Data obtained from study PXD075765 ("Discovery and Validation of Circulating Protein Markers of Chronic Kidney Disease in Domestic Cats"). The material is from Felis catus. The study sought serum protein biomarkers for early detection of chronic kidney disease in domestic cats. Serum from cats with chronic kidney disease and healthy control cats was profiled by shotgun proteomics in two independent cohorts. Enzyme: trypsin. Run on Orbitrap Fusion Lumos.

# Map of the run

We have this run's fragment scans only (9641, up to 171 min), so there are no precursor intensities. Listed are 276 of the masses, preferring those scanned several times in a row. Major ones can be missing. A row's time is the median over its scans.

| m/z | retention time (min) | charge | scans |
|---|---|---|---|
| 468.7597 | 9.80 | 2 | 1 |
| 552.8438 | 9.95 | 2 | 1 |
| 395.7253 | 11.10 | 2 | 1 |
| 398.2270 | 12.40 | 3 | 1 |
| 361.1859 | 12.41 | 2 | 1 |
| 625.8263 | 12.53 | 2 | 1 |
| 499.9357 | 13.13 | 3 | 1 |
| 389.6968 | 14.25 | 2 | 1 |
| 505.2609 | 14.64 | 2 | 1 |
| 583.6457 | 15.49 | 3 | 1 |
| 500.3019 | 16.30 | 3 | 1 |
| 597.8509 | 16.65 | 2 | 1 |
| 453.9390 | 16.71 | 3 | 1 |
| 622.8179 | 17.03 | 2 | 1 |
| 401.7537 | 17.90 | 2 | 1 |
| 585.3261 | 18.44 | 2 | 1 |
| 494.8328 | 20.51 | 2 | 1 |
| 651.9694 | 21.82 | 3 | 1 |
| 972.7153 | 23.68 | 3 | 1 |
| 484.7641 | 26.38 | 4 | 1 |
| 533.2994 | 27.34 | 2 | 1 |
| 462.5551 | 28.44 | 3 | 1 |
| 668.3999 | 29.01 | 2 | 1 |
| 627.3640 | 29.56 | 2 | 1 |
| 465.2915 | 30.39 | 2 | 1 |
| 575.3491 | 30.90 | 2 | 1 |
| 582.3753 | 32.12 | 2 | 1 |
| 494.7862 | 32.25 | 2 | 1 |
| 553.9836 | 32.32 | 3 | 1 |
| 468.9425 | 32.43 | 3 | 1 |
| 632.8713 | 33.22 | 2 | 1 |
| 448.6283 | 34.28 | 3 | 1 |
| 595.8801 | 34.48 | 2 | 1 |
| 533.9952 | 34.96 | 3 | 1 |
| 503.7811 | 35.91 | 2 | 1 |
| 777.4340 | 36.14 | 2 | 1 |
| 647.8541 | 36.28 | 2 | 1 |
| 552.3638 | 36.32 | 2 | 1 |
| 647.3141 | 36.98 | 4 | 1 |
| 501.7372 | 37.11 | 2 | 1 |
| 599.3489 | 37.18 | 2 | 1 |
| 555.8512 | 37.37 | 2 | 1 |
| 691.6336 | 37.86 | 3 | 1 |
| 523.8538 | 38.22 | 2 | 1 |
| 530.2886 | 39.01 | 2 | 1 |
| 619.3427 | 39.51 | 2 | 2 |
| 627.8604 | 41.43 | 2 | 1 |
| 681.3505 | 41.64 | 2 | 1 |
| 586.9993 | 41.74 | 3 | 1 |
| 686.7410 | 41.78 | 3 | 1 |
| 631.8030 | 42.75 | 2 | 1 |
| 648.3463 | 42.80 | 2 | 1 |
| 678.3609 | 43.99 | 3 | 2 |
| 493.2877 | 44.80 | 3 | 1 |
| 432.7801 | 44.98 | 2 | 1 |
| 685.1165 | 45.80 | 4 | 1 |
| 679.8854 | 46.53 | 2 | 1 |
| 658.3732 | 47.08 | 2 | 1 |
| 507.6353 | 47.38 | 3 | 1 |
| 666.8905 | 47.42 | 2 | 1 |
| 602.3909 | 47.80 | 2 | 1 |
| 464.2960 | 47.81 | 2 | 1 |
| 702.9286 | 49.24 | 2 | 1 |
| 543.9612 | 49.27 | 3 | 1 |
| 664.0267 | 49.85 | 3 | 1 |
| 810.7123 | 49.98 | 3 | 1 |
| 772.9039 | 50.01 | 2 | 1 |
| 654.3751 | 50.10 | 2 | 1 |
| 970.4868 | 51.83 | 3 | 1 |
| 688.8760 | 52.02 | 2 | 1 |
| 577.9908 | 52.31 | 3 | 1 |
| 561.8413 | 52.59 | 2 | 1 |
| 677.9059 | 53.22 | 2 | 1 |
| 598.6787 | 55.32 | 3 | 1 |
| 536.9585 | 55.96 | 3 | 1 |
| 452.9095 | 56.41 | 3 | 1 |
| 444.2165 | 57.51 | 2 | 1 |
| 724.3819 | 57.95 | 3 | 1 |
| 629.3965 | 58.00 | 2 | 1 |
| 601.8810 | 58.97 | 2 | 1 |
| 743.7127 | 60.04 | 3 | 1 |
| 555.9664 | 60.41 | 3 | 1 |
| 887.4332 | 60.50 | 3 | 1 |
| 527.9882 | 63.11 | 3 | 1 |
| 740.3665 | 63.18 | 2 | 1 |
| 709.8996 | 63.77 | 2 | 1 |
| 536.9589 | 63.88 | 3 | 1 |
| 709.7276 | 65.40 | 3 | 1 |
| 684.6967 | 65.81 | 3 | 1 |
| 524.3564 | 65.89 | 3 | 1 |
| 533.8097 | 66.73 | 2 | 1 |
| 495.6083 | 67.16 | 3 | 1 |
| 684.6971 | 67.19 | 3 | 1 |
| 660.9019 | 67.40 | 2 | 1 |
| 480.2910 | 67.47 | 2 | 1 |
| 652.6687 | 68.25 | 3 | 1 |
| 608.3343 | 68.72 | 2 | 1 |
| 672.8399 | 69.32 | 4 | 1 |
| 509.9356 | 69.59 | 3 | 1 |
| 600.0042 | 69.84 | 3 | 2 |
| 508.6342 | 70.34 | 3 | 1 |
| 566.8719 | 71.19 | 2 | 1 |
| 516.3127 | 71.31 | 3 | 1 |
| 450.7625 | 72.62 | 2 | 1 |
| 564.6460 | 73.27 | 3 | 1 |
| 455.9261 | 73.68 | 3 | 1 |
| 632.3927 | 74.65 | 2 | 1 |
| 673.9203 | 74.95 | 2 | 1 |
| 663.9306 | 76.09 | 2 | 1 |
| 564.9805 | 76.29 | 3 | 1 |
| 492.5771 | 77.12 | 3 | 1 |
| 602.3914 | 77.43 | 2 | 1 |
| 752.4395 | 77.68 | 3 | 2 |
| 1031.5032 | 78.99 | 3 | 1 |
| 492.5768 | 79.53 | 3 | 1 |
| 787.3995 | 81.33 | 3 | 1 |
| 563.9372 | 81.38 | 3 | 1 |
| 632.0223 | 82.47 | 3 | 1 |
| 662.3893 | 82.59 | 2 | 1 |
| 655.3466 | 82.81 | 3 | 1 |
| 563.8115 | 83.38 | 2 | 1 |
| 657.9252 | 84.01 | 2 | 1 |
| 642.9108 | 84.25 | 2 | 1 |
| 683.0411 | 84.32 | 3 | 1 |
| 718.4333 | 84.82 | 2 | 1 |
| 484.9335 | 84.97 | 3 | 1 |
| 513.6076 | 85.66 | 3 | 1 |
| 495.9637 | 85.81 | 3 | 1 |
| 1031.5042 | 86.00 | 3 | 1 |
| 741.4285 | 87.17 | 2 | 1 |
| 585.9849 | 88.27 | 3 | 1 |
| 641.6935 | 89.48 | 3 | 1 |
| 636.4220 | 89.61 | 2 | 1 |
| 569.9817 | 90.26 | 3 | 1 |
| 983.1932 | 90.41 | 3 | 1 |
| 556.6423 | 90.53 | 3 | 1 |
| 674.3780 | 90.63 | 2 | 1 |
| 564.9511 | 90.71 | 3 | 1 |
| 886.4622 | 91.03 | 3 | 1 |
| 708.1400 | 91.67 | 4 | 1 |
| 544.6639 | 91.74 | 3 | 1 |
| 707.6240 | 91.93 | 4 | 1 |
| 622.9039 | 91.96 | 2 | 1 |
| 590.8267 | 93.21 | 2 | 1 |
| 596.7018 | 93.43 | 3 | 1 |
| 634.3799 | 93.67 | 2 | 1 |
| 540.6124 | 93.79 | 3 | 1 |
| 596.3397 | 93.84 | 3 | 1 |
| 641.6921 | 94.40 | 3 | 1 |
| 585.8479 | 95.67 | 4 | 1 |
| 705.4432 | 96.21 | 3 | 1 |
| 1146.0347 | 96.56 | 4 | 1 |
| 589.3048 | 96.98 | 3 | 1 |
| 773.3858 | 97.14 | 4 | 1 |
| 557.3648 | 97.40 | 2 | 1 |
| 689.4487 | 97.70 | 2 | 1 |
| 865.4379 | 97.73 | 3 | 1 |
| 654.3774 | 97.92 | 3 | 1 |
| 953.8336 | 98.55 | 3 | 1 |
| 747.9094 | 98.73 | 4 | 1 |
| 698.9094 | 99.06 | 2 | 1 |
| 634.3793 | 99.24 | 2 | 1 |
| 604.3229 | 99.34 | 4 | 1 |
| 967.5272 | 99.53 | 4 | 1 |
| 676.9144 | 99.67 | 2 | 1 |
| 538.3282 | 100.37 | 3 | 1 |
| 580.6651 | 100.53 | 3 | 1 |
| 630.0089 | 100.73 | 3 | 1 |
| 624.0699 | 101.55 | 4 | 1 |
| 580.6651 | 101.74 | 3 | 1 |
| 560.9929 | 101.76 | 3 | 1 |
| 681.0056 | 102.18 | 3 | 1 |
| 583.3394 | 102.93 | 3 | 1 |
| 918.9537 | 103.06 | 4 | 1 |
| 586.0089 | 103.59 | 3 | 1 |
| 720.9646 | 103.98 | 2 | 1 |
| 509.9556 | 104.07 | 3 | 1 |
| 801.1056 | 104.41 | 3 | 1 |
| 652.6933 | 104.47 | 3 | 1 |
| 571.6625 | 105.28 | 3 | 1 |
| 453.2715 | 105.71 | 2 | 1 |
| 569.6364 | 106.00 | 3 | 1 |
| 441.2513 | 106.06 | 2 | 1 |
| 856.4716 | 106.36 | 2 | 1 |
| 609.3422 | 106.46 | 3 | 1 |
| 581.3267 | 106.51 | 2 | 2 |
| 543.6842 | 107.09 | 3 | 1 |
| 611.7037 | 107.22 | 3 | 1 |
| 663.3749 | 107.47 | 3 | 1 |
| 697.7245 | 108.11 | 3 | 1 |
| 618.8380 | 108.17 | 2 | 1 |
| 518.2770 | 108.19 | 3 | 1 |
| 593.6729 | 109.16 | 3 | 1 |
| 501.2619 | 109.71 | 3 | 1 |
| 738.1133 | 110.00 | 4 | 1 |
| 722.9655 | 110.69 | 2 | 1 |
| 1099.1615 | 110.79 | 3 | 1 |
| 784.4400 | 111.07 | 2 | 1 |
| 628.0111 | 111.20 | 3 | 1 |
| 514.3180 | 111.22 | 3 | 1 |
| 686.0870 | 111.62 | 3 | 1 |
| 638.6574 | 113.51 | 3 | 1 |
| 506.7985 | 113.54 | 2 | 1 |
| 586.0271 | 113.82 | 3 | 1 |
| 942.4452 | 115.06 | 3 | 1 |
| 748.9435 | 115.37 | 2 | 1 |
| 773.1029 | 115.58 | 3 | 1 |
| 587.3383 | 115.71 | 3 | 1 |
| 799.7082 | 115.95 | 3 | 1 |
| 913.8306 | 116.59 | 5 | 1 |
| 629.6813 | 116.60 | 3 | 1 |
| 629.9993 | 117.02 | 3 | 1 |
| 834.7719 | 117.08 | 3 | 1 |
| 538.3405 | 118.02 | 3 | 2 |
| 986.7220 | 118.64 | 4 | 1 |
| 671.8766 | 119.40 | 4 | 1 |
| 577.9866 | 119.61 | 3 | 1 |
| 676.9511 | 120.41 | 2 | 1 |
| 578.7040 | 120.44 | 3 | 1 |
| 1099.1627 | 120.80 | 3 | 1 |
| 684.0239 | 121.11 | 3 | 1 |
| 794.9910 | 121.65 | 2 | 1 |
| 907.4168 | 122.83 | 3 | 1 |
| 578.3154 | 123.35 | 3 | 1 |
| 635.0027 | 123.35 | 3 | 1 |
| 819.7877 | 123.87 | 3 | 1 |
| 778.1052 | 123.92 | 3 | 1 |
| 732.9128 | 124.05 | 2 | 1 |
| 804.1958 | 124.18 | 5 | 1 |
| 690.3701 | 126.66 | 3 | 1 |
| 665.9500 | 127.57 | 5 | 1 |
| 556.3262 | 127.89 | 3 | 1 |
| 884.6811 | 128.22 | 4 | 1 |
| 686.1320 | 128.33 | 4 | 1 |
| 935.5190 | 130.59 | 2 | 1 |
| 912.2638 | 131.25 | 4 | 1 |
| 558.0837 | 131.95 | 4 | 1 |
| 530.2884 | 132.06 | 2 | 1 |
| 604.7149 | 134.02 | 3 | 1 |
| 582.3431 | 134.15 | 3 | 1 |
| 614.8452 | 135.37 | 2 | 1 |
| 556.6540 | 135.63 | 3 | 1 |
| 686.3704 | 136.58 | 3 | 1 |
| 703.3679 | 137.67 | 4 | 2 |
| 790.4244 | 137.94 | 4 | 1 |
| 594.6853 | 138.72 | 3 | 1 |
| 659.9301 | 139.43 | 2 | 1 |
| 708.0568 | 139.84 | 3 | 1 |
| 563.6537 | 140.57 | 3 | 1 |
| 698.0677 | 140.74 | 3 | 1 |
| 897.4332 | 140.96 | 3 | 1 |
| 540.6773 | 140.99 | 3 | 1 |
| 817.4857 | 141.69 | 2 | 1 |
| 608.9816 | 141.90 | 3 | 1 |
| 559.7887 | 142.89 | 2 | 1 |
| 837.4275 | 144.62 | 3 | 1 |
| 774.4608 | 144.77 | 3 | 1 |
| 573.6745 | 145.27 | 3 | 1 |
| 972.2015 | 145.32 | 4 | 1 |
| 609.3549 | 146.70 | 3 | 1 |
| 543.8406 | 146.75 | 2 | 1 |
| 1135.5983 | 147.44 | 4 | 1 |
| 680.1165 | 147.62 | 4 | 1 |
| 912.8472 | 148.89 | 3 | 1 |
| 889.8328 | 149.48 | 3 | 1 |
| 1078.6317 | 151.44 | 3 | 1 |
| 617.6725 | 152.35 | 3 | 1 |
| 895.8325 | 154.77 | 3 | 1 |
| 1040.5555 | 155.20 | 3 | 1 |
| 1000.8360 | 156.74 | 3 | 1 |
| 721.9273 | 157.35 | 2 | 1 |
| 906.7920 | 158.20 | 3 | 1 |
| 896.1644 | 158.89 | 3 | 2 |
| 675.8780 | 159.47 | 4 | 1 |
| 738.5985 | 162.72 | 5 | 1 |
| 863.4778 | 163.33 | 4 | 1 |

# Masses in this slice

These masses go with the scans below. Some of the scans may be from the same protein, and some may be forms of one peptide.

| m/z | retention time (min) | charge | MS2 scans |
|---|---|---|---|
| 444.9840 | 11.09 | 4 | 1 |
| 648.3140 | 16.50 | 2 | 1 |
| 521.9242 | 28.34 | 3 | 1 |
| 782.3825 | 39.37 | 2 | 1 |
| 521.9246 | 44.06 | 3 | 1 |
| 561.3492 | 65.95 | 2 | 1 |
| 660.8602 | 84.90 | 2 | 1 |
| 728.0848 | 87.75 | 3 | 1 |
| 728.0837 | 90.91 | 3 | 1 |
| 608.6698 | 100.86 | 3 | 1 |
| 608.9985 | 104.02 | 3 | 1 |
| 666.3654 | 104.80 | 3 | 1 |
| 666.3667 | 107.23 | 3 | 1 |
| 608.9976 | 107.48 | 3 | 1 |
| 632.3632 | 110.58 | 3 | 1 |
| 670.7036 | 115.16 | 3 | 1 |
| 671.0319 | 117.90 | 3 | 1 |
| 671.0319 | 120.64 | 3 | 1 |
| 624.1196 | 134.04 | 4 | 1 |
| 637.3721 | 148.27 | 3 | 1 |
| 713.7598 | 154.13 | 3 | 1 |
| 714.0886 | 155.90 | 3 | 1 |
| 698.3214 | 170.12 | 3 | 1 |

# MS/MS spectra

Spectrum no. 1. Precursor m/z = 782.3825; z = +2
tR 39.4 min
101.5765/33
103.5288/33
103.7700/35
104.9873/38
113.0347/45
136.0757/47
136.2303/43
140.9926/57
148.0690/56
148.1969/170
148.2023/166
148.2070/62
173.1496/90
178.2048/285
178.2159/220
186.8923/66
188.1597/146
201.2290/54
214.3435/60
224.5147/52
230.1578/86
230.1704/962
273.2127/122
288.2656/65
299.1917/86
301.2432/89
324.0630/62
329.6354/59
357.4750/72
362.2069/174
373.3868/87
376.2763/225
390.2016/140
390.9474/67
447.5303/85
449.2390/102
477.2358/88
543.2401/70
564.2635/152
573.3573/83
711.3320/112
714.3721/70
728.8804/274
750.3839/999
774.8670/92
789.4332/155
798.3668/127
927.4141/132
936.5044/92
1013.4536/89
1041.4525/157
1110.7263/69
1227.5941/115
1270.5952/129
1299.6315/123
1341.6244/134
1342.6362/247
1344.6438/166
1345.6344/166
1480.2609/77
Ion assignments:
376.2763,y1
390.2016,b1
477.2358,b2
564.2635,b3
711.3320,b4
798.3668,b5
927.4141,b6
1041.4525,b7
573.3573,y3-CH4SO
789.4332,y5-CH4SO
936.5044,y6-CH4SO
362.2069,a1
449.2390,a2
1013.4536,a7
750.3839,p-CH4SO++
230.1704,whole tag
Best match: [TMT6plex]-C[Carbamidomethyl]SSFSENM[Oxidation]K[TMT6plex] 99%
Protein: Serotransferrin (TF, A0ABI7XZV6)

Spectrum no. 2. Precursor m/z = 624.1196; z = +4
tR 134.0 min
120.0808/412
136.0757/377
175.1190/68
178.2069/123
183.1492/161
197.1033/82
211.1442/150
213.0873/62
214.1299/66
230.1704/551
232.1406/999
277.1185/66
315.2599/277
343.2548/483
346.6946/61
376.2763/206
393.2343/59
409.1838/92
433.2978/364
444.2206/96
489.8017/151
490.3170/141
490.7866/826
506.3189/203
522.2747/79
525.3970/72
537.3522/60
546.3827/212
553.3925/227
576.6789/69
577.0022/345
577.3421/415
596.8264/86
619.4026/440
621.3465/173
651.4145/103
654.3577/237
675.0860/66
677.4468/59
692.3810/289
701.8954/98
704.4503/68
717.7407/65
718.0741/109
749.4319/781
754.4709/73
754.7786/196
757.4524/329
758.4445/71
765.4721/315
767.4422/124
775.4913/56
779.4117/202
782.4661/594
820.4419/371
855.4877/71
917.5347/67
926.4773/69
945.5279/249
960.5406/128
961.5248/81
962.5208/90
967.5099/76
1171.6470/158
Ion assignments: no ion series assigned
Best match: no confident match
Several fragments fit a peptide of similar m/z: [TMT6plex]-EYVAQFEASALGK[TMT6plex], 3+, precursor 624.35. Ions: y1 376.2763, y2 433.2978, b2 522.2747, y3 546.3827, b3 621.3465, b4 692.3810, y5 704.4503, y6 775.4913, b5 820.4419, b6 967.5099

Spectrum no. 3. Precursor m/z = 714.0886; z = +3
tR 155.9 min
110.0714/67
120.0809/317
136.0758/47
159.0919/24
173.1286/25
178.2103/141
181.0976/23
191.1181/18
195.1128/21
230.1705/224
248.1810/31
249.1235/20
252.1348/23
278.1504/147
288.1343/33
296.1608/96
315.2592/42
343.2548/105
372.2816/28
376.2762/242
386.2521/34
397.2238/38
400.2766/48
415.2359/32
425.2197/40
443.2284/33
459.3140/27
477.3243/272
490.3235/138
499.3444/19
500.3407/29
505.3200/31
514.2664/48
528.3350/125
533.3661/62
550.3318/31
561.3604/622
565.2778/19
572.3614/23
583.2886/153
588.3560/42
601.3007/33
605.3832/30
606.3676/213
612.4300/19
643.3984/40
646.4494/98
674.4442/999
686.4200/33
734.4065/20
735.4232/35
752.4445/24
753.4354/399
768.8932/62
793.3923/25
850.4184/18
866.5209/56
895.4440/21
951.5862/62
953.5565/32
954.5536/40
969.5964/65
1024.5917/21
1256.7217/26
Ion assignments:
376.2762,y1
477.3243,y2
606.3676,y3
753.4354,y4
866.5209,y5
953.5565,y6
1024.5917,y7
343.2548,b1
490.3235,b2
561.3604,b3
674.4442,b4
969.5964,b7
459.3140,y2-H2O
588.3560,y3-H2O
735.4232,y4-H2O
951.5862,b7-H2O
1256.7217,b10-H2O
315.2592,a1
533.3661,a3
646.4494,a4
195.1128,internal PP
249.1235,internal TF
278.1504,internal PPT-H2O
296.1608,internal PPT
443.2284,internal PPTF
514.2664,internal PPTFA
601.3007,internal PPTFAS
120.0809,immonium F
230.1705,whole tag
Best match: [TMT6plex]-IFAIPPTFASIFQ[Deamidated]TK[TMT6plex] 99%
Protein: Ig-like domain-containing protein (A0ABI7Y275)

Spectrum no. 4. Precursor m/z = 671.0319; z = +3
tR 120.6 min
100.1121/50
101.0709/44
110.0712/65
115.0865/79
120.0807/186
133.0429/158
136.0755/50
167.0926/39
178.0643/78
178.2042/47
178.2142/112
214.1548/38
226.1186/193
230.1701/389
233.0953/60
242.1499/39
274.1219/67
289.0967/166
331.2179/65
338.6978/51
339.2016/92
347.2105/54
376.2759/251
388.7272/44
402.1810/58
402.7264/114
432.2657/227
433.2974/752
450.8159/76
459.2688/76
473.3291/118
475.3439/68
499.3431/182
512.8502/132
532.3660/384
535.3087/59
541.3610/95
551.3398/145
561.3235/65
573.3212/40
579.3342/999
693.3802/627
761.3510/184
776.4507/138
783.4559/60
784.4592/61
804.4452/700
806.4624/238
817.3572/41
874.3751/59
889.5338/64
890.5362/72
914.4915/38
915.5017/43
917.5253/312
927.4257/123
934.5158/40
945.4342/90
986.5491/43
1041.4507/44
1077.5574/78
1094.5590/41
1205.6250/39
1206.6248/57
Ion assignments: no ion series assigned
Best match: no peptide assigned

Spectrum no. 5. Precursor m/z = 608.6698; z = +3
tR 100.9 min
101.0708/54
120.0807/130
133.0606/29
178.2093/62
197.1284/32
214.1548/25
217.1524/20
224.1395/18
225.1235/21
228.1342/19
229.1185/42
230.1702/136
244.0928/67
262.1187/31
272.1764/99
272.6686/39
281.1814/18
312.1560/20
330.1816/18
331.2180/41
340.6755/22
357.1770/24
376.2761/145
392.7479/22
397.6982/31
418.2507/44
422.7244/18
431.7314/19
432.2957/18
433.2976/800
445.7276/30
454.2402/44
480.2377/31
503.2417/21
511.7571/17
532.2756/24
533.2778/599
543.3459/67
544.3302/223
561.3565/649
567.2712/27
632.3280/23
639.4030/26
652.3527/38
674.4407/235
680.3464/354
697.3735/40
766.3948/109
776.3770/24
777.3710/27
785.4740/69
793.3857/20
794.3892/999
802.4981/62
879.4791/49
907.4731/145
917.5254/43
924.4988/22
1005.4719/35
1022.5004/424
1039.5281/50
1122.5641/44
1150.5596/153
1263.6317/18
Ion assignments:
376.2761,y1
433.2976,y2
217.1524,y2++
561.3565,y3
281.1814,y3++
674.4407,y4
802.4981,y5
917.5254,y6
331.2180,b1
418.2507,b2
533.2778,b3
680.3464,b4
794.3892,b5
907.4731,b6
1022.5004,b7
1150.5596,b8
1263.6317,b9
543.3459,y3-H2O
544.3302,y3-NH3
272.6686,y3-NH3++
785.4740,y5-NH3
776.3770,b5-H2O
1005.4719,b7-NH3
652.3527,a4
766.3948,a5
879.4791,a6
1122.5641,a8
228.1342,internal NL
229.1185,internal LD
244.0928,internal DQ
262.1187,internal FN
357.1770,internal LDQ
101.0708,immonium Q
120.0807,immonium F
230.1702,whole tag
Best match: [TMT6plex]-TSDFNLDQLQGK[TMT6plex] 99%
Protein: Serotransferrin (TF, A0ABI7XZV6)

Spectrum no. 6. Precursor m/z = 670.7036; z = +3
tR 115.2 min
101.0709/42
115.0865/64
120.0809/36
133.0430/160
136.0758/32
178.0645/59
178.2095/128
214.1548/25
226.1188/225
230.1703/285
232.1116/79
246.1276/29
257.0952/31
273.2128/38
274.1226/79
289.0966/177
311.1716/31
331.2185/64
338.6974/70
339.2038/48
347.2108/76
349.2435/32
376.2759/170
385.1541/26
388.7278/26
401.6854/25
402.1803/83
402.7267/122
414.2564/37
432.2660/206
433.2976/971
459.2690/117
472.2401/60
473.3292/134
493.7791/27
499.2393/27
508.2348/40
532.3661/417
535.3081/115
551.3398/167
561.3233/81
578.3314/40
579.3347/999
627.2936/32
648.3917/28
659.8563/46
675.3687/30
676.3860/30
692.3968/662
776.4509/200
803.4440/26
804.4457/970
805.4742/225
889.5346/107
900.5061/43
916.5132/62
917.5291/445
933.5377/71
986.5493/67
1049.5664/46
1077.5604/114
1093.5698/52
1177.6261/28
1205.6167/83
Ion assignments:
376.2759,y1
433.2976,y2
532.3661,y3
692.3968,y4
805.4742,y5
933.5377,y6
1093.5698,y7
331.2185,b1
432.2660,b2
579.3347,b3
676.3860,b4
804.4457,b5
917.5291,b6
1077.5604,b7
1205.6167,b8
675.3687,y4-NH3
916.5132,y6-NH3
414.2564,b2-H2O
561.3233,b3-H2O
900.5061,b6-NH3
551.3398,a3
648.3917,a4
776.4509,a5
889.5346,a6
1049.5664,a7
1177.6261,a8
226.1188,internal PQ
246.1276,internal LC[Carbamidomethyl]-CO
274.1226,internal LC[Carbamidomethyl]
289.0966,internal C[Carbamidomethyl]Q
339.2038,internal PQL
402.1803,internal QLC[Carbamidomethyl]
627.2936,internal PQLC[Carbamidomethyl]Q
101.0709,immonium Q
120.0809,immonium F
133.0430,immonium C(cam)
230.1703,whole tag
Best match: [TMT6plex]-TTFPQLC[Carbamidomethyl]QLC[Carbamidomethyl]VGK[TMT6plex] 99%
Protein: Serotransferrin (TF, A0ABI7XZV6)

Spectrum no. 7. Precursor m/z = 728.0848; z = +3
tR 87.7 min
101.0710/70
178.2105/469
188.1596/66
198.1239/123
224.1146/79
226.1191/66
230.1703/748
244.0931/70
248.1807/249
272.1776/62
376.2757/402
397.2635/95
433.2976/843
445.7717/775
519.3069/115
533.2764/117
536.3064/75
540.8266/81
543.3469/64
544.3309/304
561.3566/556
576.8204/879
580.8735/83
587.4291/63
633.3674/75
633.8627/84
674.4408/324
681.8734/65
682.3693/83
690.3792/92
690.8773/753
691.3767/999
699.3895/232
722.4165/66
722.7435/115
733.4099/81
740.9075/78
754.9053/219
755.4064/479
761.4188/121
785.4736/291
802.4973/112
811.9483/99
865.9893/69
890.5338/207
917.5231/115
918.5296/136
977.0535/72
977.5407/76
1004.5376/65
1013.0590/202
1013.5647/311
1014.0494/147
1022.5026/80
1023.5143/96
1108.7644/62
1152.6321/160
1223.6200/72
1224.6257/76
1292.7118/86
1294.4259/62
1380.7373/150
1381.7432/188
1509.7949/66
Against scan 5, the neutral mass is about 358.24 Da heavier. Recurring here: scan 5's y1, y2, y3, y4, y5 and y6. Moved by the same mass: scan 5's b5 to 1152.6321 (b6 here), b7 to 1380.7373 (b8 here).
Ion assignments:
376.2757,y1
433.2976,y2
561.3566,y3
674.4408,y4
802.4973,y5
917.5231,y6
1292.7118,y9
587.4291,b1
890.5338,b4
445.7717,b4++
519.3069,b5++
1152.6321,b6
576.8204,b6++
633.3674,b7++
1380.7373,b8
690.8773,b8++
754.9053,b9++
543.3469,y3-H2O
544.3309,y3-NH3
785.4736,y5-NH3
681.8734,b8-H2O++
682.3693,b8-NH3++
244.0931,internal DQ
101.0710,immonium Q
230.1703,whole tag
691.3767,b8++ iso1
1381.7432,b8 iso1
Best match: [TMT6plex]-K[TMT6plex]TSDFN[Deamidated]LDQLQGK[TMT6plex] 99%
Protein: Serotransferrin (TF, A0ABI7XZV6)

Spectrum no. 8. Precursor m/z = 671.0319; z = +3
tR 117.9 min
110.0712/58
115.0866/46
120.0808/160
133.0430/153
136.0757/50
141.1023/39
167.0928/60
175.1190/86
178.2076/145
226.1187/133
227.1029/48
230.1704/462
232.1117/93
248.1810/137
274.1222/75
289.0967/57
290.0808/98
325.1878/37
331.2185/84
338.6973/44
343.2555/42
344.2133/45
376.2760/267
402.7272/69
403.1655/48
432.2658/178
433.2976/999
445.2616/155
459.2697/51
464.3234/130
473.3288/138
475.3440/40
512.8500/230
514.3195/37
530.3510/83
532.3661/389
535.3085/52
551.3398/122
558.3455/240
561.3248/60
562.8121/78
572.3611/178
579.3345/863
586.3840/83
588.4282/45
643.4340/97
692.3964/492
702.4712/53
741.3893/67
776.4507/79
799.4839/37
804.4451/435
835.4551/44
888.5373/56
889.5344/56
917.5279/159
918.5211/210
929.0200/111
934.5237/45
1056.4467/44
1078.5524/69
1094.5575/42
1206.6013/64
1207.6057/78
Compared with scan 6, this peptide measures about 0.98 Da heavier. Shared peaks include that scan's b2, b3, b5, b6, y1, y2, y3 and y4. Shifted by that mass: scan 6's b8 to 1206.6013, y6 to 934.5237, y7 to 1094.5575.
Ion assignments:
376.2760,y1
433.2976,y2
532.3661,y3
692.3964,y4
934.5237,y6
1094.5575,y7
331.2185,b1
432.2658,b2
579.3345,b3
804.4451,b5
917.5279,b6
1206.6013,b8
561.3248,b3-H2O
551.3398,a3
776.4507,a5
889.5344,a6
226.1187,internal PQ
274.1222,internal LC[Carbamidomethyl]
290.0808,internal C[Carbamidomethyl]Q[Deamidated]
403.1655,internal LC[Carbamidomethyl]Q[Deamidated]
120.0808,immonium F
133.0430,immonium C(cam)
230.1704,whole tag
1207.6057,b8 iso1
Best match: [TMT6plex]-TTFPQLC[Carbamidomethyl]Q[Deamidated]LC[Carbamidomethyl]VGK[TMT6plex] 99%
Protein: Serotransferrin (TF, A0ABI7XZV6)

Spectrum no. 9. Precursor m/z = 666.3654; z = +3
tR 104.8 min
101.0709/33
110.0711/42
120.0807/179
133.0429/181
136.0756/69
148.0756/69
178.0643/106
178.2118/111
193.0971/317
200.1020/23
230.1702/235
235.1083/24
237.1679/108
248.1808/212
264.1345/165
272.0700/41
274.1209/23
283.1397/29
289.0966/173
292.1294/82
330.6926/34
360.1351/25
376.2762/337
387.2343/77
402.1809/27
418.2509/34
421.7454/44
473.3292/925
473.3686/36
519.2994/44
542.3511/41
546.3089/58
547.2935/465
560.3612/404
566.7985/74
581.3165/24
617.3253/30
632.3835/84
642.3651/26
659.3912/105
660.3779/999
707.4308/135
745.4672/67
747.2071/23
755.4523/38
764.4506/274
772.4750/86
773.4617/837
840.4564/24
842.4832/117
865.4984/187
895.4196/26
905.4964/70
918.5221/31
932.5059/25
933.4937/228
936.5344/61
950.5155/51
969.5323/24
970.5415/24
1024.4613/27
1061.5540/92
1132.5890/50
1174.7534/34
Ion assignments:
376.2762,y1
473.3292,y2
237.1679,y2++
560.3612,y3
707.4308,y4
764.4506,y5
865.4984,y6
936.5344,y7
418.2509,b2
547.2935,b3
660.3779,b4
773.4617,b5
933.4937,b6
1061.5540,b7
1132.5890,b8
542.3511,y3-H2O
918.5221,y7-H2O
642.3651,b4-H2O
755.4523,b5-H2O
519.2994,a3
632.3835,a4
745.4672,a5
905.4964,a6
200.1020,internal QA
235.1083,internal FS
274.1209,internal LC[Carbamidomethyl]
289.0966,internal C[Carbamidomethyl]Q
292.1294,internal GFS
360.1351,internal C[Carbamidomethyl]QA
402.1809,internal LC[Carbamidomethyl]Q
101.0709,immonium Q
120.0807,immonium F
133.0429,immonium C(cam)
230.1702,whole tag
Best match: [TMT6plex]-TSQ[Deamidated]LLC[Carbamidomethyl]QATGFSPK[TMT6plex] 98%
Protein: Ig-like domain-containing protein (A0ABI7Y275)

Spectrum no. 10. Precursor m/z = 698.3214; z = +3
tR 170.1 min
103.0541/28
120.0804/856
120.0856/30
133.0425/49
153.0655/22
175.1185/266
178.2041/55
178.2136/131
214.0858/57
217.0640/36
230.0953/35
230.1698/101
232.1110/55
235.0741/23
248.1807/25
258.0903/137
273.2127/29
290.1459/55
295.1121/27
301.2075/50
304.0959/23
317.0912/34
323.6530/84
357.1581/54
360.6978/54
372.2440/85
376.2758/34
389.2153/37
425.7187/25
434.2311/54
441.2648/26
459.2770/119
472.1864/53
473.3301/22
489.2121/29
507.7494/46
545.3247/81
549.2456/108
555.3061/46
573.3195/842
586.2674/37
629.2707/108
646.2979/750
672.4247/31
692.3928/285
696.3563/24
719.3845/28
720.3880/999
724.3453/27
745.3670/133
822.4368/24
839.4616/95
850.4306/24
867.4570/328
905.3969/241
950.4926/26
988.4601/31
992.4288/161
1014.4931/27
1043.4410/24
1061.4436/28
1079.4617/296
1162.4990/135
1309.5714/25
Ion assignments:
175.1185,y1
290.1459,y2
389.2153,y3
549.2456,y4
646.2979,y5
323.6530,y5++
745.3670,y6
905.3969,y7
992.4288,y8
1079.4617,y9
301.2075,b1
372.2440,b2
459.2770,b3
573.3195,b4
720.3880,b5
867.4570,b6
1014.4931,b7
629.2707,y5-NH3
1061.4436,y9-H2O
1162.4990,y10-CH4SO
1309.5714,y11-CH4SO
441.2648,b3-H2O
555.3061,b4-H2O
850.4306,b6-NH3
950.4926,b7-CH4SO
273.2127,a1
545.3247,a4
692.3928,a5
839.4616,a6
217.0640,internal M[Oxidation]S-H2O
230.0953,internal PC[Carbamidomethyl]-CO
235.0741,internal M[Oxidation]S
258.0903,internal PC[Carbamidomethyl]
295.1121,internal FM[Oxidation]
357.1581,internal C[Carbamidomethyl]VP
472.1864,internal PC[Carbamidomethyl]VD
120.0804,immonium F
133.0425,immonium C(cam)
230.1698,whole tag
Best match: [TMT6plex]-AASNFFM[Oxidation]SSC[Carbamidomethyl]VPC[Carbamidomethyl]VDR 99%
Protein: Serotransferrin (TF, A0ABI7XZV6)

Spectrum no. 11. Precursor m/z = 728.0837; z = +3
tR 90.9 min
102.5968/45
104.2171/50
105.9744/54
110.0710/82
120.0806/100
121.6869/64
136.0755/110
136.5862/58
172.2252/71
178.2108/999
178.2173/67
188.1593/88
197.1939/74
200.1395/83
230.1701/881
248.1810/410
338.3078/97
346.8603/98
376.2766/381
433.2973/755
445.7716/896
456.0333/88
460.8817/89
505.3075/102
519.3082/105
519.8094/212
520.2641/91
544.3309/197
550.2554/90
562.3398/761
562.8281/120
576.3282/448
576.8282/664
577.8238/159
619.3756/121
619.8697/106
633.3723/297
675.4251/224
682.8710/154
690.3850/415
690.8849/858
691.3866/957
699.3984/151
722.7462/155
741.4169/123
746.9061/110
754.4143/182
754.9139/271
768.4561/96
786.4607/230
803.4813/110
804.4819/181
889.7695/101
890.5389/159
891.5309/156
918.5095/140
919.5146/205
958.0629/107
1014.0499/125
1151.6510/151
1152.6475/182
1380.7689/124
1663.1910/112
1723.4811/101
Same precursor as scan 7, but 3 min later. A modification may sit on another residue here, which would move the fragments between the two sites. Shared peaks include scan 7's b4, b4++, b5++, y1 and y2.
Ion assignments:
376.2766,y1
433.2973,y2
562.3398,y3
675.4251,y4
803.4813,y5
918.5095,y6
890.5389,b4
445.7716,b4++
519.3082,b5++
1151.6510,b6
576.3282,b6++
690.3850,b8++
754.4143,b9++
544.3309,y3-H2O
786.4607,y5-NH3
120.0806,immonium F
230.1701,whole tag
754.9139,b9++ iso1
1152.6475,b6 iso1
Best match: [TMT6plex]-K[TMT6plex]TSDFNLDQLQ[Deamidated]GK[TMT6plex] 99%
Protein: Serotransferrin (TF, A0ABI7XZV6)

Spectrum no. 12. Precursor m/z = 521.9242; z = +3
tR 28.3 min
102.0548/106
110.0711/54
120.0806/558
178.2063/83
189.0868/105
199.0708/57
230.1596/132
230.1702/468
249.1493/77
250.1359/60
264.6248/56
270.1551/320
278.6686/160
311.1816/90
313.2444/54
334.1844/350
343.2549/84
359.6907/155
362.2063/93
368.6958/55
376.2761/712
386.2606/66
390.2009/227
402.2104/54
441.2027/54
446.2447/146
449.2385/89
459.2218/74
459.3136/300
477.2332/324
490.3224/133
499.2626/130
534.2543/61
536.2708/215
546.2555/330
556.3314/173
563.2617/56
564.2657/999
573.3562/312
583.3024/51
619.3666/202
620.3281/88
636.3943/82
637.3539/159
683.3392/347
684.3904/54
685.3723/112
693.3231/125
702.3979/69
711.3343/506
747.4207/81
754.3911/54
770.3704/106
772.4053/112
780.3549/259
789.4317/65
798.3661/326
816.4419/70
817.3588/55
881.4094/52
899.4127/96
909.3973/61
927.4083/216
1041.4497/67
The same neutral mass as scan 1, in a different charge state, but 11 min earlier. Shared peaks include scan 1's b1, b2, b3, b4, b5, b6, b7 and y1.
Ion assignments:
376.2761,y1
637.3539,y3
390.2009,b1
477.2332,b2
564.2657,b3
711.3343,b4
798.3661,b5
927.4083,b6
1041.4497,b7
459.3136,y2-CH4SO
573.3562,y3-CH4SO
620.3281,y3-NH3
702.3979,y4-CH4SO
789.4317,y5-CH4SO
459.2218,b2-H2O
546.2555,b3-H2O
693.3231,b4-H2O
780.3549,b5-H2O
909.3973,b6-H2O
362.2063,a1
449.2385,a2
536.2708,a3
683.3392,a4
770.3704,a5
899.4127,a6
102.0548,immonium E
120.0806,immonium F
230.1702,whole tag
Best match: [TMT6plex]-C[Carbamidomethyl]SSFSENM[Oxidation]K[TMT6plex] 99%
Protein: Serotransferrin (TF, A0ABI7XZV6)

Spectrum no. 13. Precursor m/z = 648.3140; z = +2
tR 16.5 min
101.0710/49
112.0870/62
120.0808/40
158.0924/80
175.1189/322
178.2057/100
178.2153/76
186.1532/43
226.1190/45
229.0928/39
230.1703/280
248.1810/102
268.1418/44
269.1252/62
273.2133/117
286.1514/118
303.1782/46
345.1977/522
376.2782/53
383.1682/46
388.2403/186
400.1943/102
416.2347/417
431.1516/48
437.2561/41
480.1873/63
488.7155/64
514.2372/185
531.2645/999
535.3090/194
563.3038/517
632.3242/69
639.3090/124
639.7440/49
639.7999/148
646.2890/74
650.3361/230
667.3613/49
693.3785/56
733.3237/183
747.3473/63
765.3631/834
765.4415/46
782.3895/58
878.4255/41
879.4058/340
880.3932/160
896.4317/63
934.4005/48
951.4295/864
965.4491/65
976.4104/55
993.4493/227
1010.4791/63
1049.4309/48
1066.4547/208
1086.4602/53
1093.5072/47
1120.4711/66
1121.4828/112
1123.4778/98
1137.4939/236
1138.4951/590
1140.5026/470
Ion assignments:
175.1189,y1
303.1782,y2
531.2645,y4
646.2890,y5
733.3237,y6
880.3932,y7
951.4295,y8
345.1977,b1
416.2347,b2
563.3038,b3
650.3361,b4
765.3631,b5
879.4058,b6
993.4493,b7
158.0924,y1-NH3
286.1514,y2-NH3
400.1943,y3-NH3
514.2372,y4-NH3
934.4005,y8-NH3
632.3242,b4-H2O
747.3473,b5-H2O
388.2403,a2
535.3090,a3
965.4491,a7
639.3090,p-H2O++
639.7999,p-NH3++
229.0928,internal NN
431.1516,internal SDNN
101.0710,immonium Q
112.0870,immonium R-NH3
120.0808,immonium F
230.1703,whole tag
Best match: [TMT6plex]-DAFSDNNQR 99%
Protein: Ig-like domain-containing protein (A0ABI7Y275)

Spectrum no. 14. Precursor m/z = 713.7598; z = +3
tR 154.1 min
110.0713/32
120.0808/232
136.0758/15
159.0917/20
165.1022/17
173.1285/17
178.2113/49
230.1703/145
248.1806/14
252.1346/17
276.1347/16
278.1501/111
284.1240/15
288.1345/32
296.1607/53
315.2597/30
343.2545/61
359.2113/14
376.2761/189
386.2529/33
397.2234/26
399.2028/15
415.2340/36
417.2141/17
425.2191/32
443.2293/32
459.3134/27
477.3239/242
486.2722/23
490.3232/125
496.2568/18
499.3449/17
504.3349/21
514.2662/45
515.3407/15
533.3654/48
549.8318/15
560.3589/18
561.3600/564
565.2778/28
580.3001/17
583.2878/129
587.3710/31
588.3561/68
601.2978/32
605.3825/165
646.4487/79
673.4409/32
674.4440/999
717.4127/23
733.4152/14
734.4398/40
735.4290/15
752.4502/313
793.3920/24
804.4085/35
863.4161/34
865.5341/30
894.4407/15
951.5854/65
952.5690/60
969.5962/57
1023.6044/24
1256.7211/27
Relative to scan 3, this peptide measures about 0.99 Da lighter. The peaks in common include scan 3's b1, b2, b3, b4, b7, y1 and y2. Moved by the same mass: scan 3's y3 to 605.3825, y4 to 752.4502, y5 to 865.5341, y6 to 952.5690, y7 to 1023.6044.
Ion assignments:
376.2761,y1
477.3239,y2
605.3825,y3
752.4502,y4
865.5341,y5
952.5690,y6
1023.6044,y7
733.4152,y11++
343.2545,b1
490.3232,b2
561.3600,b3
674.4440,b4
969.5962,b7
459.3134,y2-H2O
587.3710,y3-H2O
588.3561,y3-NH3
734.4398,y4-H2O
735.4290,y4-NH3
951.5854,b7-H2O
1256.7211,b10-H2O
315.2597,a1
533.3654,a3
646.4487,a4
276.1347,internal FQ
278.1501,internal PPT-H2O
296.1607,internal PPT
417.2141,internal PTFA
443.2293,internal PPTF
514.2662,internal PPTFA
601.2978,internal PPTFAS
120.0808,immonium F
230.1703,whole tag
Best match: [TMT6plex]-IFAIPPTFASIFQTK[TMT6plex] 99%
Protein: Ig-like domain-containing protein (A0ABI7Y275)

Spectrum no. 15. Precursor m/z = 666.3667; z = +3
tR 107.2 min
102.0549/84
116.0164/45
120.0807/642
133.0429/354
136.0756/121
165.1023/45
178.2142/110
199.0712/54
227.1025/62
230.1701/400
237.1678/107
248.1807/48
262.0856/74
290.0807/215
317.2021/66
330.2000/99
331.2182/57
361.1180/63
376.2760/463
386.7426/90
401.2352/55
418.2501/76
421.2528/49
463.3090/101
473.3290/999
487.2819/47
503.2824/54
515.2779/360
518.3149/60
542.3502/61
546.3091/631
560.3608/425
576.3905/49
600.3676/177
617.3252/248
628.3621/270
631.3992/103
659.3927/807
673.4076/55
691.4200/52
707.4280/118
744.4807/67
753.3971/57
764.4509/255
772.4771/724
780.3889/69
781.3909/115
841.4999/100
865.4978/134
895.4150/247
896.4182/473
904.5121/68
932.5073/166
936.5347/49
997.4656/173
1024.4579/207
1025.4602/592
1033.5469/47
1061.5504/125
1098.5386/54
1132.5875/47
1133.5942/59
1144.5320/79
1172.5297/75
The same precursor as scan 9, but 2 min later. A modification may sit on another residue here, which would move the fragments between the two sites. Shared peaks include that scan's y1, y2, y2++, y3, y4, y5, y6 and y7.
Ion assignments:
376.2760,y1
473.3290,y2
237.1678,y2++
560.3608,y3
707.4280,y4
764.4509,y5
865.4978,y6
936.5347,y7
331.2182,b1
418.2501,b2
546.3091,b3
659.3927,b4
772.4771,b5
932.5073,b6
1061.5504,b7
1132.5875,b8
542.3502,y3-H2O
518.3149,a3
631.3992,a4
744.4807,a5
904.5121,a6
262.0856,internal C[Carbamidomethyl]Q[Deamidated]-CO
290.0807,internal C[Carbamidomethyl]Q[Deamidated]
361.1180,internal C[Carbamidomethyl]Q[Deamidated]A
120.0807,immonium F
133.0429,immonium C(cam)
230.1701,whole tag
1133.5942,b8 iso1
Best match: [TMT6plex]-TSQLLC[Carbamidomethyl]Q[Deamidated]ATGFSPK[TMT6plex] 99%
Protein: Ig-like domain-containing protein (A0ABI7Y275)

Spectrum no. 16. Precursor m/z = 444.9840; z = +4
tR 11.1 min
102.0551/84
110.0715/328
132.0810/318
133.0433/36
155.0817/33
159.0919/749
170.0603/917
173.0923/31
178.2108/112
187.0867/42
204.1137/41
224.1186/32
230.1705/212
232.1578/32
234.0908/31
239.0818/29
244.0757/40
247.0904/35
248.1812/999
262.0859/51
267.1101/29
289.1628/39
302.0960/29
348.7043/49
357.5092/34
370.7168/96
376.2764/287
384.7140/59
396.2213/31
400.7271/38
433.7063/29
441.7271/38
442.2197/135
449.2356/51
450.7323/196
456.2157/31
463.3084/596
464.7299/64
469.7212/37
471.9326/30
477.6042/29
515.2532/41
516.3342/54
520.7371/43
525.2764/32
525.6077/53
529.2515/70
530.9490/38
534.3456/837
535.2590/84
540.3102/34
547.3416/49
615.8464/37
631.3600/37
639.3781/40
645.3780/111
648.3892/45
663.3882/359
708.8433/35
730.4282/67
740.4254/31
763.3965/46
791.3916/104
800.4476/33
Ion assignments:
376.2764,y1
463.3084,y2
232.1578,y2++
534.3456,y3
663.3882,y4
800.4476,y5
400.7271,y5++
516.3342,y3-H2O
645.3780,y4-H2O
449.2356,y6-NH3++
234.0908,internal C[Carbamidomethyl]T-CO
244.0757,internal C[Carbamidomethyl]T-H2O
262.0859,internal C[Carbamidomethyl]T
267.1101,internal HE
102.0551,immonium E
110.0715,immonium H
133.0433,immonium C(cam)
159.0919,immonium W
230.1705,whole tag
Best match: [TMT6plex]-WC[Carbamidomethyl]TVSNHEASK[TMT6plex] 98%
Protein: Serotransferrin (TF, A0ABI7XZV6)

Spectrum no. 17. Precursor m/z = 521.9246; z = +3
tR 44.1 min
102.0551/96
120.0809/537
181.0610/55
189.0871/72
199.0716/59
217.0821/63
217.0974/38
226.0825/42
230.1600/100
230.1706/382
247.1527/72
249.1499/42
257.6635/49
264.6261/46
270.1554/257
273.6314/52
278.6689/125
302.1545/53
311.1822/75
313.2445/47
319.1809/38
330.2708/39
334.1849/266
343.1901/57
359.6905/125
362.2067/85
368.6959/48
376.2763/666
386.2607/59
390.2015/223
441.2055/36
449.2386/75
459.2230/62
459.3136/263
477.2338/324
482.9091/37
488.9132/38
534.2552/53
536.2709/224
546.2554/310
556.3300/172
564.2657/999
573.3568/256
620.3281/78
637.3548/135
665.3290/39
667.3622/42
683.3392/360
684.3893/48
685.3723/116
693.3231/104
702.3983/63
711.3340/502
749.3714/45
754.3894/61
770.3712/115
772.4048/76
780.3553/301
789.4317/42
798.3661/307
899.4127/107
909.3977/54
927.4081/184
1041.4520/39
The same precursor as scan 12, but 16 min later. Recurring here: that scan's b2, b3, b4, b5, b6, b7, y1 and y3.
Ion assignments:
376.2763,y1
637.3548,y3
319.1809,y3++
390.2015,b1
477.2338,b2
564.2657,b3
711.3340,b4
798.3661,b5
927.4081,b6
1041.4520,b7
459.3136,y2-CH4SO
573.3568,y3-CH4SO
620.3281,y3-NH3
702.3983,y4-CH4SO
749.3714,y4-NH3
789.4317,y5-CH4SO
459.2230,b2-H2O
546.2554,b3-H2O
693.3231,b4-H2O
780.3553,b5-H2O
909.3977,b6-H2O
362.2067,a1
449.2386,a2
536.2709,a3
683.3392,a4
770.3712,a5
899.4127,a6
189.0871,internal SE-CO
199.0716,internal SE-H2O
217.0821,internal SE
102.0551,immonium E
120.0809,immonium F
230.1706,whole tag
Best match: [TMT6plex]-C[Carbamidomethyl]SSFSENM[Oxidation]K[TMT6plex] 99%
Protein: Serotransferrin (TF, A0ABI7XZV6)

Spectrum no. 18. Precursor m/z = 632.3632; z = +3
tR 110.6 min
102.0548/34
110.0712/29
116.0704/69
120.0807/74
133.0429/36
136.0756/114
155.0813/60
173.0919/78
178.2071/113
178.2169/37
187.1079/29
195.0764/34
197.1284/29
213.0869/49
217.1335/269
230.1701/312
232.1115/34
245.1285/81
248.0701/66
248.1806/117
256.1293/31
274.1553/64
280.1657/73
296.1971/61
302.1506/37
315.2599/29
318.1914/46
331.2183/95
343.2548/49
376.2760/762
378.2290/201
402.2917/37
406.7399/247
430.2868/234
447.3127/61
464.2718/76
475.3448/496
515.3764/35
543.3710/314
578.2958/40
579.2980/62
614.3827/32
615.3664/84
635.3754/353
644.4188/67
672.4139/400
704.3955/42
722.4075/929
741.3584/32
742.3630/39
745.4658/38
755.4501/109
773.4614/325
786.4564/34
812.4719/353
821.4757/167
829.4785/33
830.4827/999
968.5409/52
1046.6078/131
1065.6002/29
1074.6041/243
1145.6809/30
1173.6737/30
Ion assignments:
376.2760,y1
475.3448,y2
635.3754,y3
318.1914,y3++
722.4075,y4
821.4757,y5
968.5409,y6
1065.6002,y7
331.2183,b1
430.2868,b2
543.3710,b3
672.4139,b4
773.4614,b5
830.4827,b6
1074.6041,b8
1173.6737,b9
704.3955,y4-H2O
755.4501,b5-H2O
812.4719,b6-H2O
402.2917,a2
515.3764,a3
644.4188,a4
745.4658,a5
1046.6078,a8
1145.6809,a9
155.0813,internal GP
187.1079,internal VS
217.1335,internal PF-CO
245.1285,internal PF
248.0701,internal SC[Carbamidomethyl]
256.1293,internal TGP
302.1506,internal GPF
102.0548,immonium E
120.0807,immonium F
133.0429,immonium C(cam)
230.1701,whole tag
Best match: [TMT6plex]-TVLETGPFVSC[Carbamidomethyl]VK[TMT6plex] 99%
Protein: Serotransferrin (TF, A0ABI7XZV6)

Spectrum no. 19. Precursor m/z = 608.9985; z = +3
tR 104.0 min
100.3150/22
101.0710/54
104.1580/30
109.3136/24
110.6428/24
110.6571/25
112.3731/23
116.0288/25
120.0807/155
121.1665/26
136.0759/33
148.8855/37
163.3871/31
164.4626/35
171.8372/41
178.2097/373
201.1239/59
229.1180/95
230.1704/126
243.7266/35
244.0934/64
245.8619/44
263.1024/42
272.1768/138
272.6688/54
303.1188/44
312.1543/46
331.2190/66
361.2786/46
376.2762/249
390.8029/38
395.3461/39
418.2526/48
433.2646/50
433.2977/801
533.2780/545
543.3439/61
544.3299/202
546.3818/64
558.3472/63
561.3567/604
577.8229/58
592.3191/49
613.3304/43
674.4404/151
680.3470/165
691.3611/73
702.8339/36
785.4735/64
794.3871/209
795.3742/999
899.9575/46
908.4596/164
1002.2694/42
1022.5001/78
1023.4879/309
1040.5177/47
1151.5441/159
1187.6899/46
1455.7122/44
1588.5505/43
Relative to scan 5, the neutral mass is about 0.99 Da heavier. Recurring here: that scan's b1, b2, b3, b4, y1, y2, y3 and y4. Shifted by that mass: that scan's b5 to 795.3742, b6 to 908.4596, b7 to 1023.4879, b8 to 1151.5441.
Ion assignments:
376.2762,y1
433.2977,y2
561.3567,y3
674.4404,y4
331.2190,b1
418.2526,b2
533.2780,b3
680.3470,b4
795.3742,b5
908.4596,b6
1023.4879,b7
1151.5441,b8
543.3439,y3-H2O
544.3299,y3-NH3
272.6688,y3-NH3++
785.4735,y5-NH3
201.1239,internal N[Deamidated]L-CO
229.1180,internal N[Deamidated]L
244.0934,internal DQ
263.1024,internal DF
101.0710,immonium Q
120.0807,immonium F
230.1704,whole tag
Best match: [TMT6plex]-TSDFN[Deamidated]LDQLQGK[TMT6plex] 99%
Protein: Serotransferrin (TF, A0ABI7XZV6)

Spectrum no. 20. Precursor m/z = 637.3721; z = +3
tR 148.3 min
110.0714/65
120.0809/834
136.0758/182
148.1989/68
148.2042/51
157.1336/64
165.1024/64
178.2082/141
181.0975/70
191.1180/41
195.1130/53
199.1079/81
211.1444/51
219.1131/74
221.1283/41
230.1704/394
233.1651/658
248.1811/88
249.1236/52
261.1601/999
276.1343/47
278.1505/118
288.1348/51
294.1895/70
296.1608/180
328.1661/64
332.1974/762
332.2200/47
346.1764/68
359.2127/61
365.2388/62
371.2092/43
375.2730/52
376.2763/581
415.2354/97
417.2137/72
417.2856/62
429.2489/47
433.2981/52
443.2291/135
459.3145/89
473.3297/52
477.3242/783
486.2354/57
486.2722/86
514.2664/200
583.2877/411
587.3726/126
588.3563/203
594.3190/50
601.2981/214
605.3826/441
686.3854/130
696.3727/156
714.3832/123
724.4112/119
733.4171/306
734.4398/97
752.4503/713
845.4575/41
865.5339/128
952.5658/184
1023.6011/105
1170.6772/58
Against scan 14, this peptide measures about 229.16 Da lighter. The peaks in common include scan 14's y1, y2, y3, y4, y5, y6, y7 and y11++. Moved by the same mass: scan 14's b2 to 261.1601, b3 to 332.1974.
Ion assignments:
376.2763,y1
477.3242,y2
605.3826,y3
752.4503,y4
865.5339,y5
952.5658,y6
1023.6011,y7
1170.6772,y8
733.4171,y11++
261.1601,b2
332.1974,b3
459.3145,y2-H2O
587.3726,y3-H2O
588.3563,y3-NH3
294.1895,y3-H2O++
734.4398,y4-H2O
724.4112,y11-H2O++
233.1651,a2
181.0975,internal PT-H2O
191.1180,internal FA-CO
195.1130,internal PP
199.1079,internal PT
211.1444,internal IP
219.1131,internal FA
221.1283,internal TF-CO
249.1236,internal TF
276.1343,internal FQ
278.1505,internal PPT-H2O
296.1608,internal PPT
328.1661,internal PTF-H2O
346.1764,internal PTF
417.2137,internal PTFA
429.2489,internal FAIP
443.2291,internal PPTF
514.2664,internal PPTFA
601.2981,internal PPTFAS
120.0809,immonium F
230.1704,whole tag
Best match: IFAIPPTFASIFQTK[TMT6plex] 99%
Protein: Ig-like domain-containing protein (A0ABI7Y275)

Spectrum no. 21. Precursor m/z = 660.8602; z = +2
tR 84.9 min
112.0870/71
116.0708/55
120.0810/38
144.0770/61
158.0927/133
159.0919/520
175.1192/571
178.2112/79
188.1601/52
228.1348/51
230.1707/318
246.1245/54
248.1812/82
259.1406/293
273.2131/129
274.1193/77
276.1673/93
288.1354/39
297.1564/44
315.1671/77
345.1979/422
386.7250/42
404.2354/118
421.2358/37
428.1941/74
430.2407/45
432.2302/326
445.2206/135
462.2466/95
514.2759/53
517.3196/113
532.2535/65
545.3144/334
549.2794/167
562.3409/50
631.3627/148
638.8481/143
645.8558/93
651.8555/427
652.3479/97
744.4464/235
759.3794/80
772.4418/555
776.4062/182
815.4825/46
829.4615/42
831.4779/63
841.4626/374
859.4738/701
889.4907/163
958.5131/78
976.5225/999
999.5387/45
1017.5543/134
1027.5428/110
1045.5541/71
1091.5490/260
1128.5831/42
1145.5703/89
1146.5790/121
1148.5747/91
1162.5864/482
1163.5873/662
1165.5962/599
Ion assignments:
175.1192,y1
276.1673,y2
462.2466,y3
549.2794,y4
776.4062,y6
889.4907,y7
976.5225,y8
345.1979,b1
432.2302,b2
545.3144,b3
772.4418,b5
859.4738,b6
1045.5541,b7
158.0927,y1-NH3
259.1406,y2-NH3
445.2206,y3-NH3
532.2535,y4-NH3
759.3794,y6-NH3
958.5131,y8-H2O
841.4626,b6-H2O
1027.5428,b7-H2O
1128.5831,b8-H2O
404.2354,a2
517.3196,a3
744.4464,a5
831.4779,a6
1017.5543,a7
651.8555,p-H2O++
652.3479,p-NH3++
228.1348,internal LN
246.1245,internal SW-CO
274.1193,internal SW
288.1354,internal WT
297.1564,internal SLN-H2O
315.1671,internal SLN
112.0870,immonium R-NH3
159.0919,immonium W
230.1707,whole tag
Best match: [TMT6plex]-DSLNISWTR 99%
Protein: Ig-like domain-containing protein (A0ABI7Y275)

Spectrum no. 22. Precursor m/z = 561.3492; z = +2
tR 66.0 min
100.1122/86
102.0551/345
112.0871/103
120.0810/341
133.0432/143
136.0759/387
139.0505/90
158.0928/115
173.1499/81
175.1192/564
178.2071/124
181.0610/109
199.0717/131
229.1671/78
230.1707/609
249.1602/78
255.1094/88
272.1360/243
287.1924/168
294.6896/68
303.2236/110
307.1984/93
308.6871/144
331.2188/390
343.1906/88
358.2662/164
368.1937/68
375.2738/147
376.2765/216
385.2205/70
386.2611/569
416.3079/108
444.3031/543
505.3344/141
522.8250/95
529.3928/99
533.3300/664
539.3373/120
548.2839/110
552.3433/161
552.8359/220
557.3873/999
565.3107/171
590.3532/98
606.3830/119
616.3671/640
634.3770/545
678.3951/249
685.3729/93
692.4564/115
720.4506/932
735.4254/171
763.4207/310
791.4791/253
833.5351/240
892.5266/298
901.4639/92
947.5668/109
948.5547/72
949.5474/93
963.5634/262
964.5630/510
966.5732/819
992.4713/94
Ion assignments:
175.1192,y1
565.3107,y4
678.3951,y5
791.4791,y6
331.2188,b1
444.3031,b2
557.3873,b3
720.4506,b4
833.5351,b5
158.0928,y1-NH3
272.1360,y2-NH3
385.2205,y3-NH3
548.2839,y4-NH3
303.2236,a1
416.3079,a2
529.3928,a3
692.4564,a4
552.3433,p-H2O++
552.8359,p-NH3++
112.0871,immonium R-NH3
136.0759,immonium Y
230.1707,whole tag
Best match: [TMT6plex]-TIIYLNR 95%
Protein: Ig lambda variable (A0A291NHD4)

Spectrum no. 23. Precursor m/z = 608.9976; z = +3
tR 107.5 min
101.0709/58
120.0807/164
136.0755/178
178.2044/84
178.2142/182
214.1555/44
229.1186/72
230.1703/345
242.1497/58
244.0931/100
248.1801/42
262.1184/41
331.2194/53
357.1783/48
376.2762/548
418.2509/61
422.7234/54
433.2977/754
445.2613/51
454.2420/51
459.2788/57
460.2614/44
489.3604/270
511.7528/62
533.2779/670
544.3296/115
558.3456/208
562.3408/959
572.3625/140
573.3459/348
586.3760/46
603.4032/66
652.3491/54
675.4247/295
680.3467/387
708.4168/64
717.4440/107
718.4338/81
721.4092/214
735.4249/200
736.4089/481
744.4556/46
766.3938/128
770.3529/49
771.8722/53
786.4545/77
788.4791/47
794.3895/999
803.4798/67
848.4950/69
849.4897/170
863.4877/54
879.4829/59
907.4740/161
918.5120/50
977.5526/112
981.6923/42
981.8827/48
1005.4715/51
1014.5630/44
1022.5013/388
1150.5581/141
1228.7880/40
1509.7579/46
The same precursor as scan 19, but 3 min later. A modification may sit on another residue here, which would move the fragments between the two sites. Shared peaks include scan 19's b1, b2, b3, b4, y1 and y2.
Ion assignments:
376.2762,y1
433.2977,y2
562.3408,y3
675.4247,y4
803.4798,y5
918.5120,y6
331.2194,b1
418.2509,b2
533.2779,b3
680.3467,b4
794.3895,b5
907.4740,b6
1022.5013,b7
1150.5581,b8
544.3296,y3-H2O
786.4545,y5-NH3
1014.5630,y7-NH3
1005.4715,b7-NH3
652.3491,a4
766.3938,a5
879.4829,a6
214.1555,internal QL-CO
229.1186,internal LD
242.1497,internal QL
244.0931,internal DQ
262.1184,internal FN
357.1783,internal LDQ
101.0709,immonium Q
120.0807,immonium F
230.1703,whole tag
Best match: [TMT6plex]-TSDFNLDQLQ[Deamidated]GK[TMT6plex] 99%
Protein: Serotransferrin (TF, A0ABI7XZV6)

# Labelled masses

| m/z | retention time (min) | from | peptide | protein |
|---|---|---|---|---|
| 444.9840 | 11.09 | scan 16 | [TMT6plex]-WC[Carbamidomethyl]TVSNHEASK[TMT6plex] | Serotransferrin (A0ABI7XZV6) |
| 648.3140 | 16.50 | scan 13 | [TMT6plex]-DAFSDNNQR | Ig-like domain-containing protein (A0ABI7Y275) |
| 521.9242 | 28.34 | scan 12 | [TMT6plex]-C[Carbamidomethyl]SSFSENM[Oxidation]K[TMT6plex] | Serotransferrin (A0ABI7XZV6) |
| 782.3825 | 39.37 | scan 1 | [TMT6plex]-C[Carbamidomethyl]SSFSENM[Oxidation]K[TMT6plex] | Serotransferrin (A0ABI7XZV6) |
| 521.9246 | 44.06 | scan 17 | [TMT6plex]-C[Carbamidomethyl]SSFSENM[Oxidation]K[TMT6plex] | Serotransferrin (A0ABI7XZV6) |
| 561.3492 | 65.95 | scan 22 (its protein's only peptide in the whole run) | [TMT6plex]-TIIYLNR | Ig lambda variable (A0A291NHD4) (rests on one peptide) |
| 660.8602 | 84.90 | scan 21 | [TMT6plex]-DSLNISWTR | Ig-like domain-containing protein (A0ABI7Y275) |
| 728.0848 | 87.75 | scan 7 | [TMT6plex]-K[TMT6plex]TSDFN[Deamidated]LDQLQGK[TMT6plex] | Serotransferrin (A0ABI7XZV6) |
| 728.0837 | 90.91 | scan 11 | [TMT6plex]-K[TMT6plex]TSDFNLDQLQ[Deamidated]GK[TMT6plex] | Serotransferrin (A0ABI7XZV6) |
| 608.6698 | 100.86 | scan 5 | [TMT6plex]-TSDFNLDQLQGK[TMT6plex] | Serotransferrin (A0ABI7XZV6) |
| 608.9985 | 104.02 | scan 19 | [TMT6plex]-TSDFN[Deamidated]LDQLQGK[TMT6plex] | Serotransferrin (A0ABI7XZV6) |
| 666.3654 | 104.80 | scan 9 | [TMT6plex]-TSQ[Deamidated]LLC[Carbamidomethyl]QATGFSPK[TMT6plex] | Ig-like domain-containing protein (A0ABI7Y275) |
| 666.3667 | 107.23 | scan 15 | [TMT6plex]-TSQLLC[Carbamidomethyl]Q[Deamidated]ATGFSPK[TMT6plex] | Ig-like domain-containing protein (A0ABI7Y275) |
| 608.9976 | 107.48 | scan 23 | [TMT6plex]-TSDFNLDQLQ[Deamidated]GK[TMT6plex] | Serotransferrin (A0ABI7XZV6) |
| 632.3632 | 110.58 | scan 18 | [TMT6plex]-TVLETGPFVSC[Carbamidomethyl]VK[TMT6plex] | Serotransferrin (A0ABI7XZV6) |
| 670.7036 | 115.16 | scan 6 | [TMT6plex]-TTFPQLC[Carbamidomethyl]QLC[Carbamidomethyl]VGK[TMT6plex] | Serotransferrin (A0ABI7XZV6) |
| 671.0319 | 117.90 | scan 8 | [TMT6plex]-TTFPQLC[Carbamidomethyl]Q[Deamidated]LC[Carbamidomethyl]VGK[TMT6plex] | Serotransferrin (A0ABI7XZV6) |
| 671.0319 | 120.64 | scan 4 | unassigned | - |
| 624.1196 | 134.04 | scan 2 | unassigned | - |
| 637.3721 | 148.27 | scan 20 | IFAIPPTFASIFQTK[TMT6plex] | Ig-like domain-containing protein (A0ABI7Y275) |
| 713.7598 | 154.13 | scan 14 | [TMT6plex]-IFAIPPTFASIFQTK[TMT6plex] | Ig-like domain-containing protein (A0ABI7Y275) |
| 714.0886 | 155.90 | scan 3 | [TMT6plex]-IFAIPPTFASIFQ[Deamidated]TK[TMT6plex] | Ig-like domain-containing protein (A0ABI7Y275) |
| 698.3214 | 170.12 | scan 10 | [TMT6plex]-AASNFFM[Oxidation]SSC[Carbamidomethyl]VPC[Carbamidomethyl]VDR | Serotransferrin (A0ABI7XZV6) |

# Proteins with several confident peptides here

- Scans 1, 5, 6, 7, 8, 10, 11, 12, 16, 17, 18, 19 and 23: 7 peptides of Serotransferrin (TF, A0ABI7XZV6). These scans cover residues 28-60, 122-134 and 168-196 of its 708 residues.
- Scans 3, 9, 13, 14, 15, 20 and 21: 4 peptides of Ig-like domain-containing protein (A0ABI7Y275). These scans cover residues 98-120, 202-216 and 231-239 of its 256 residues.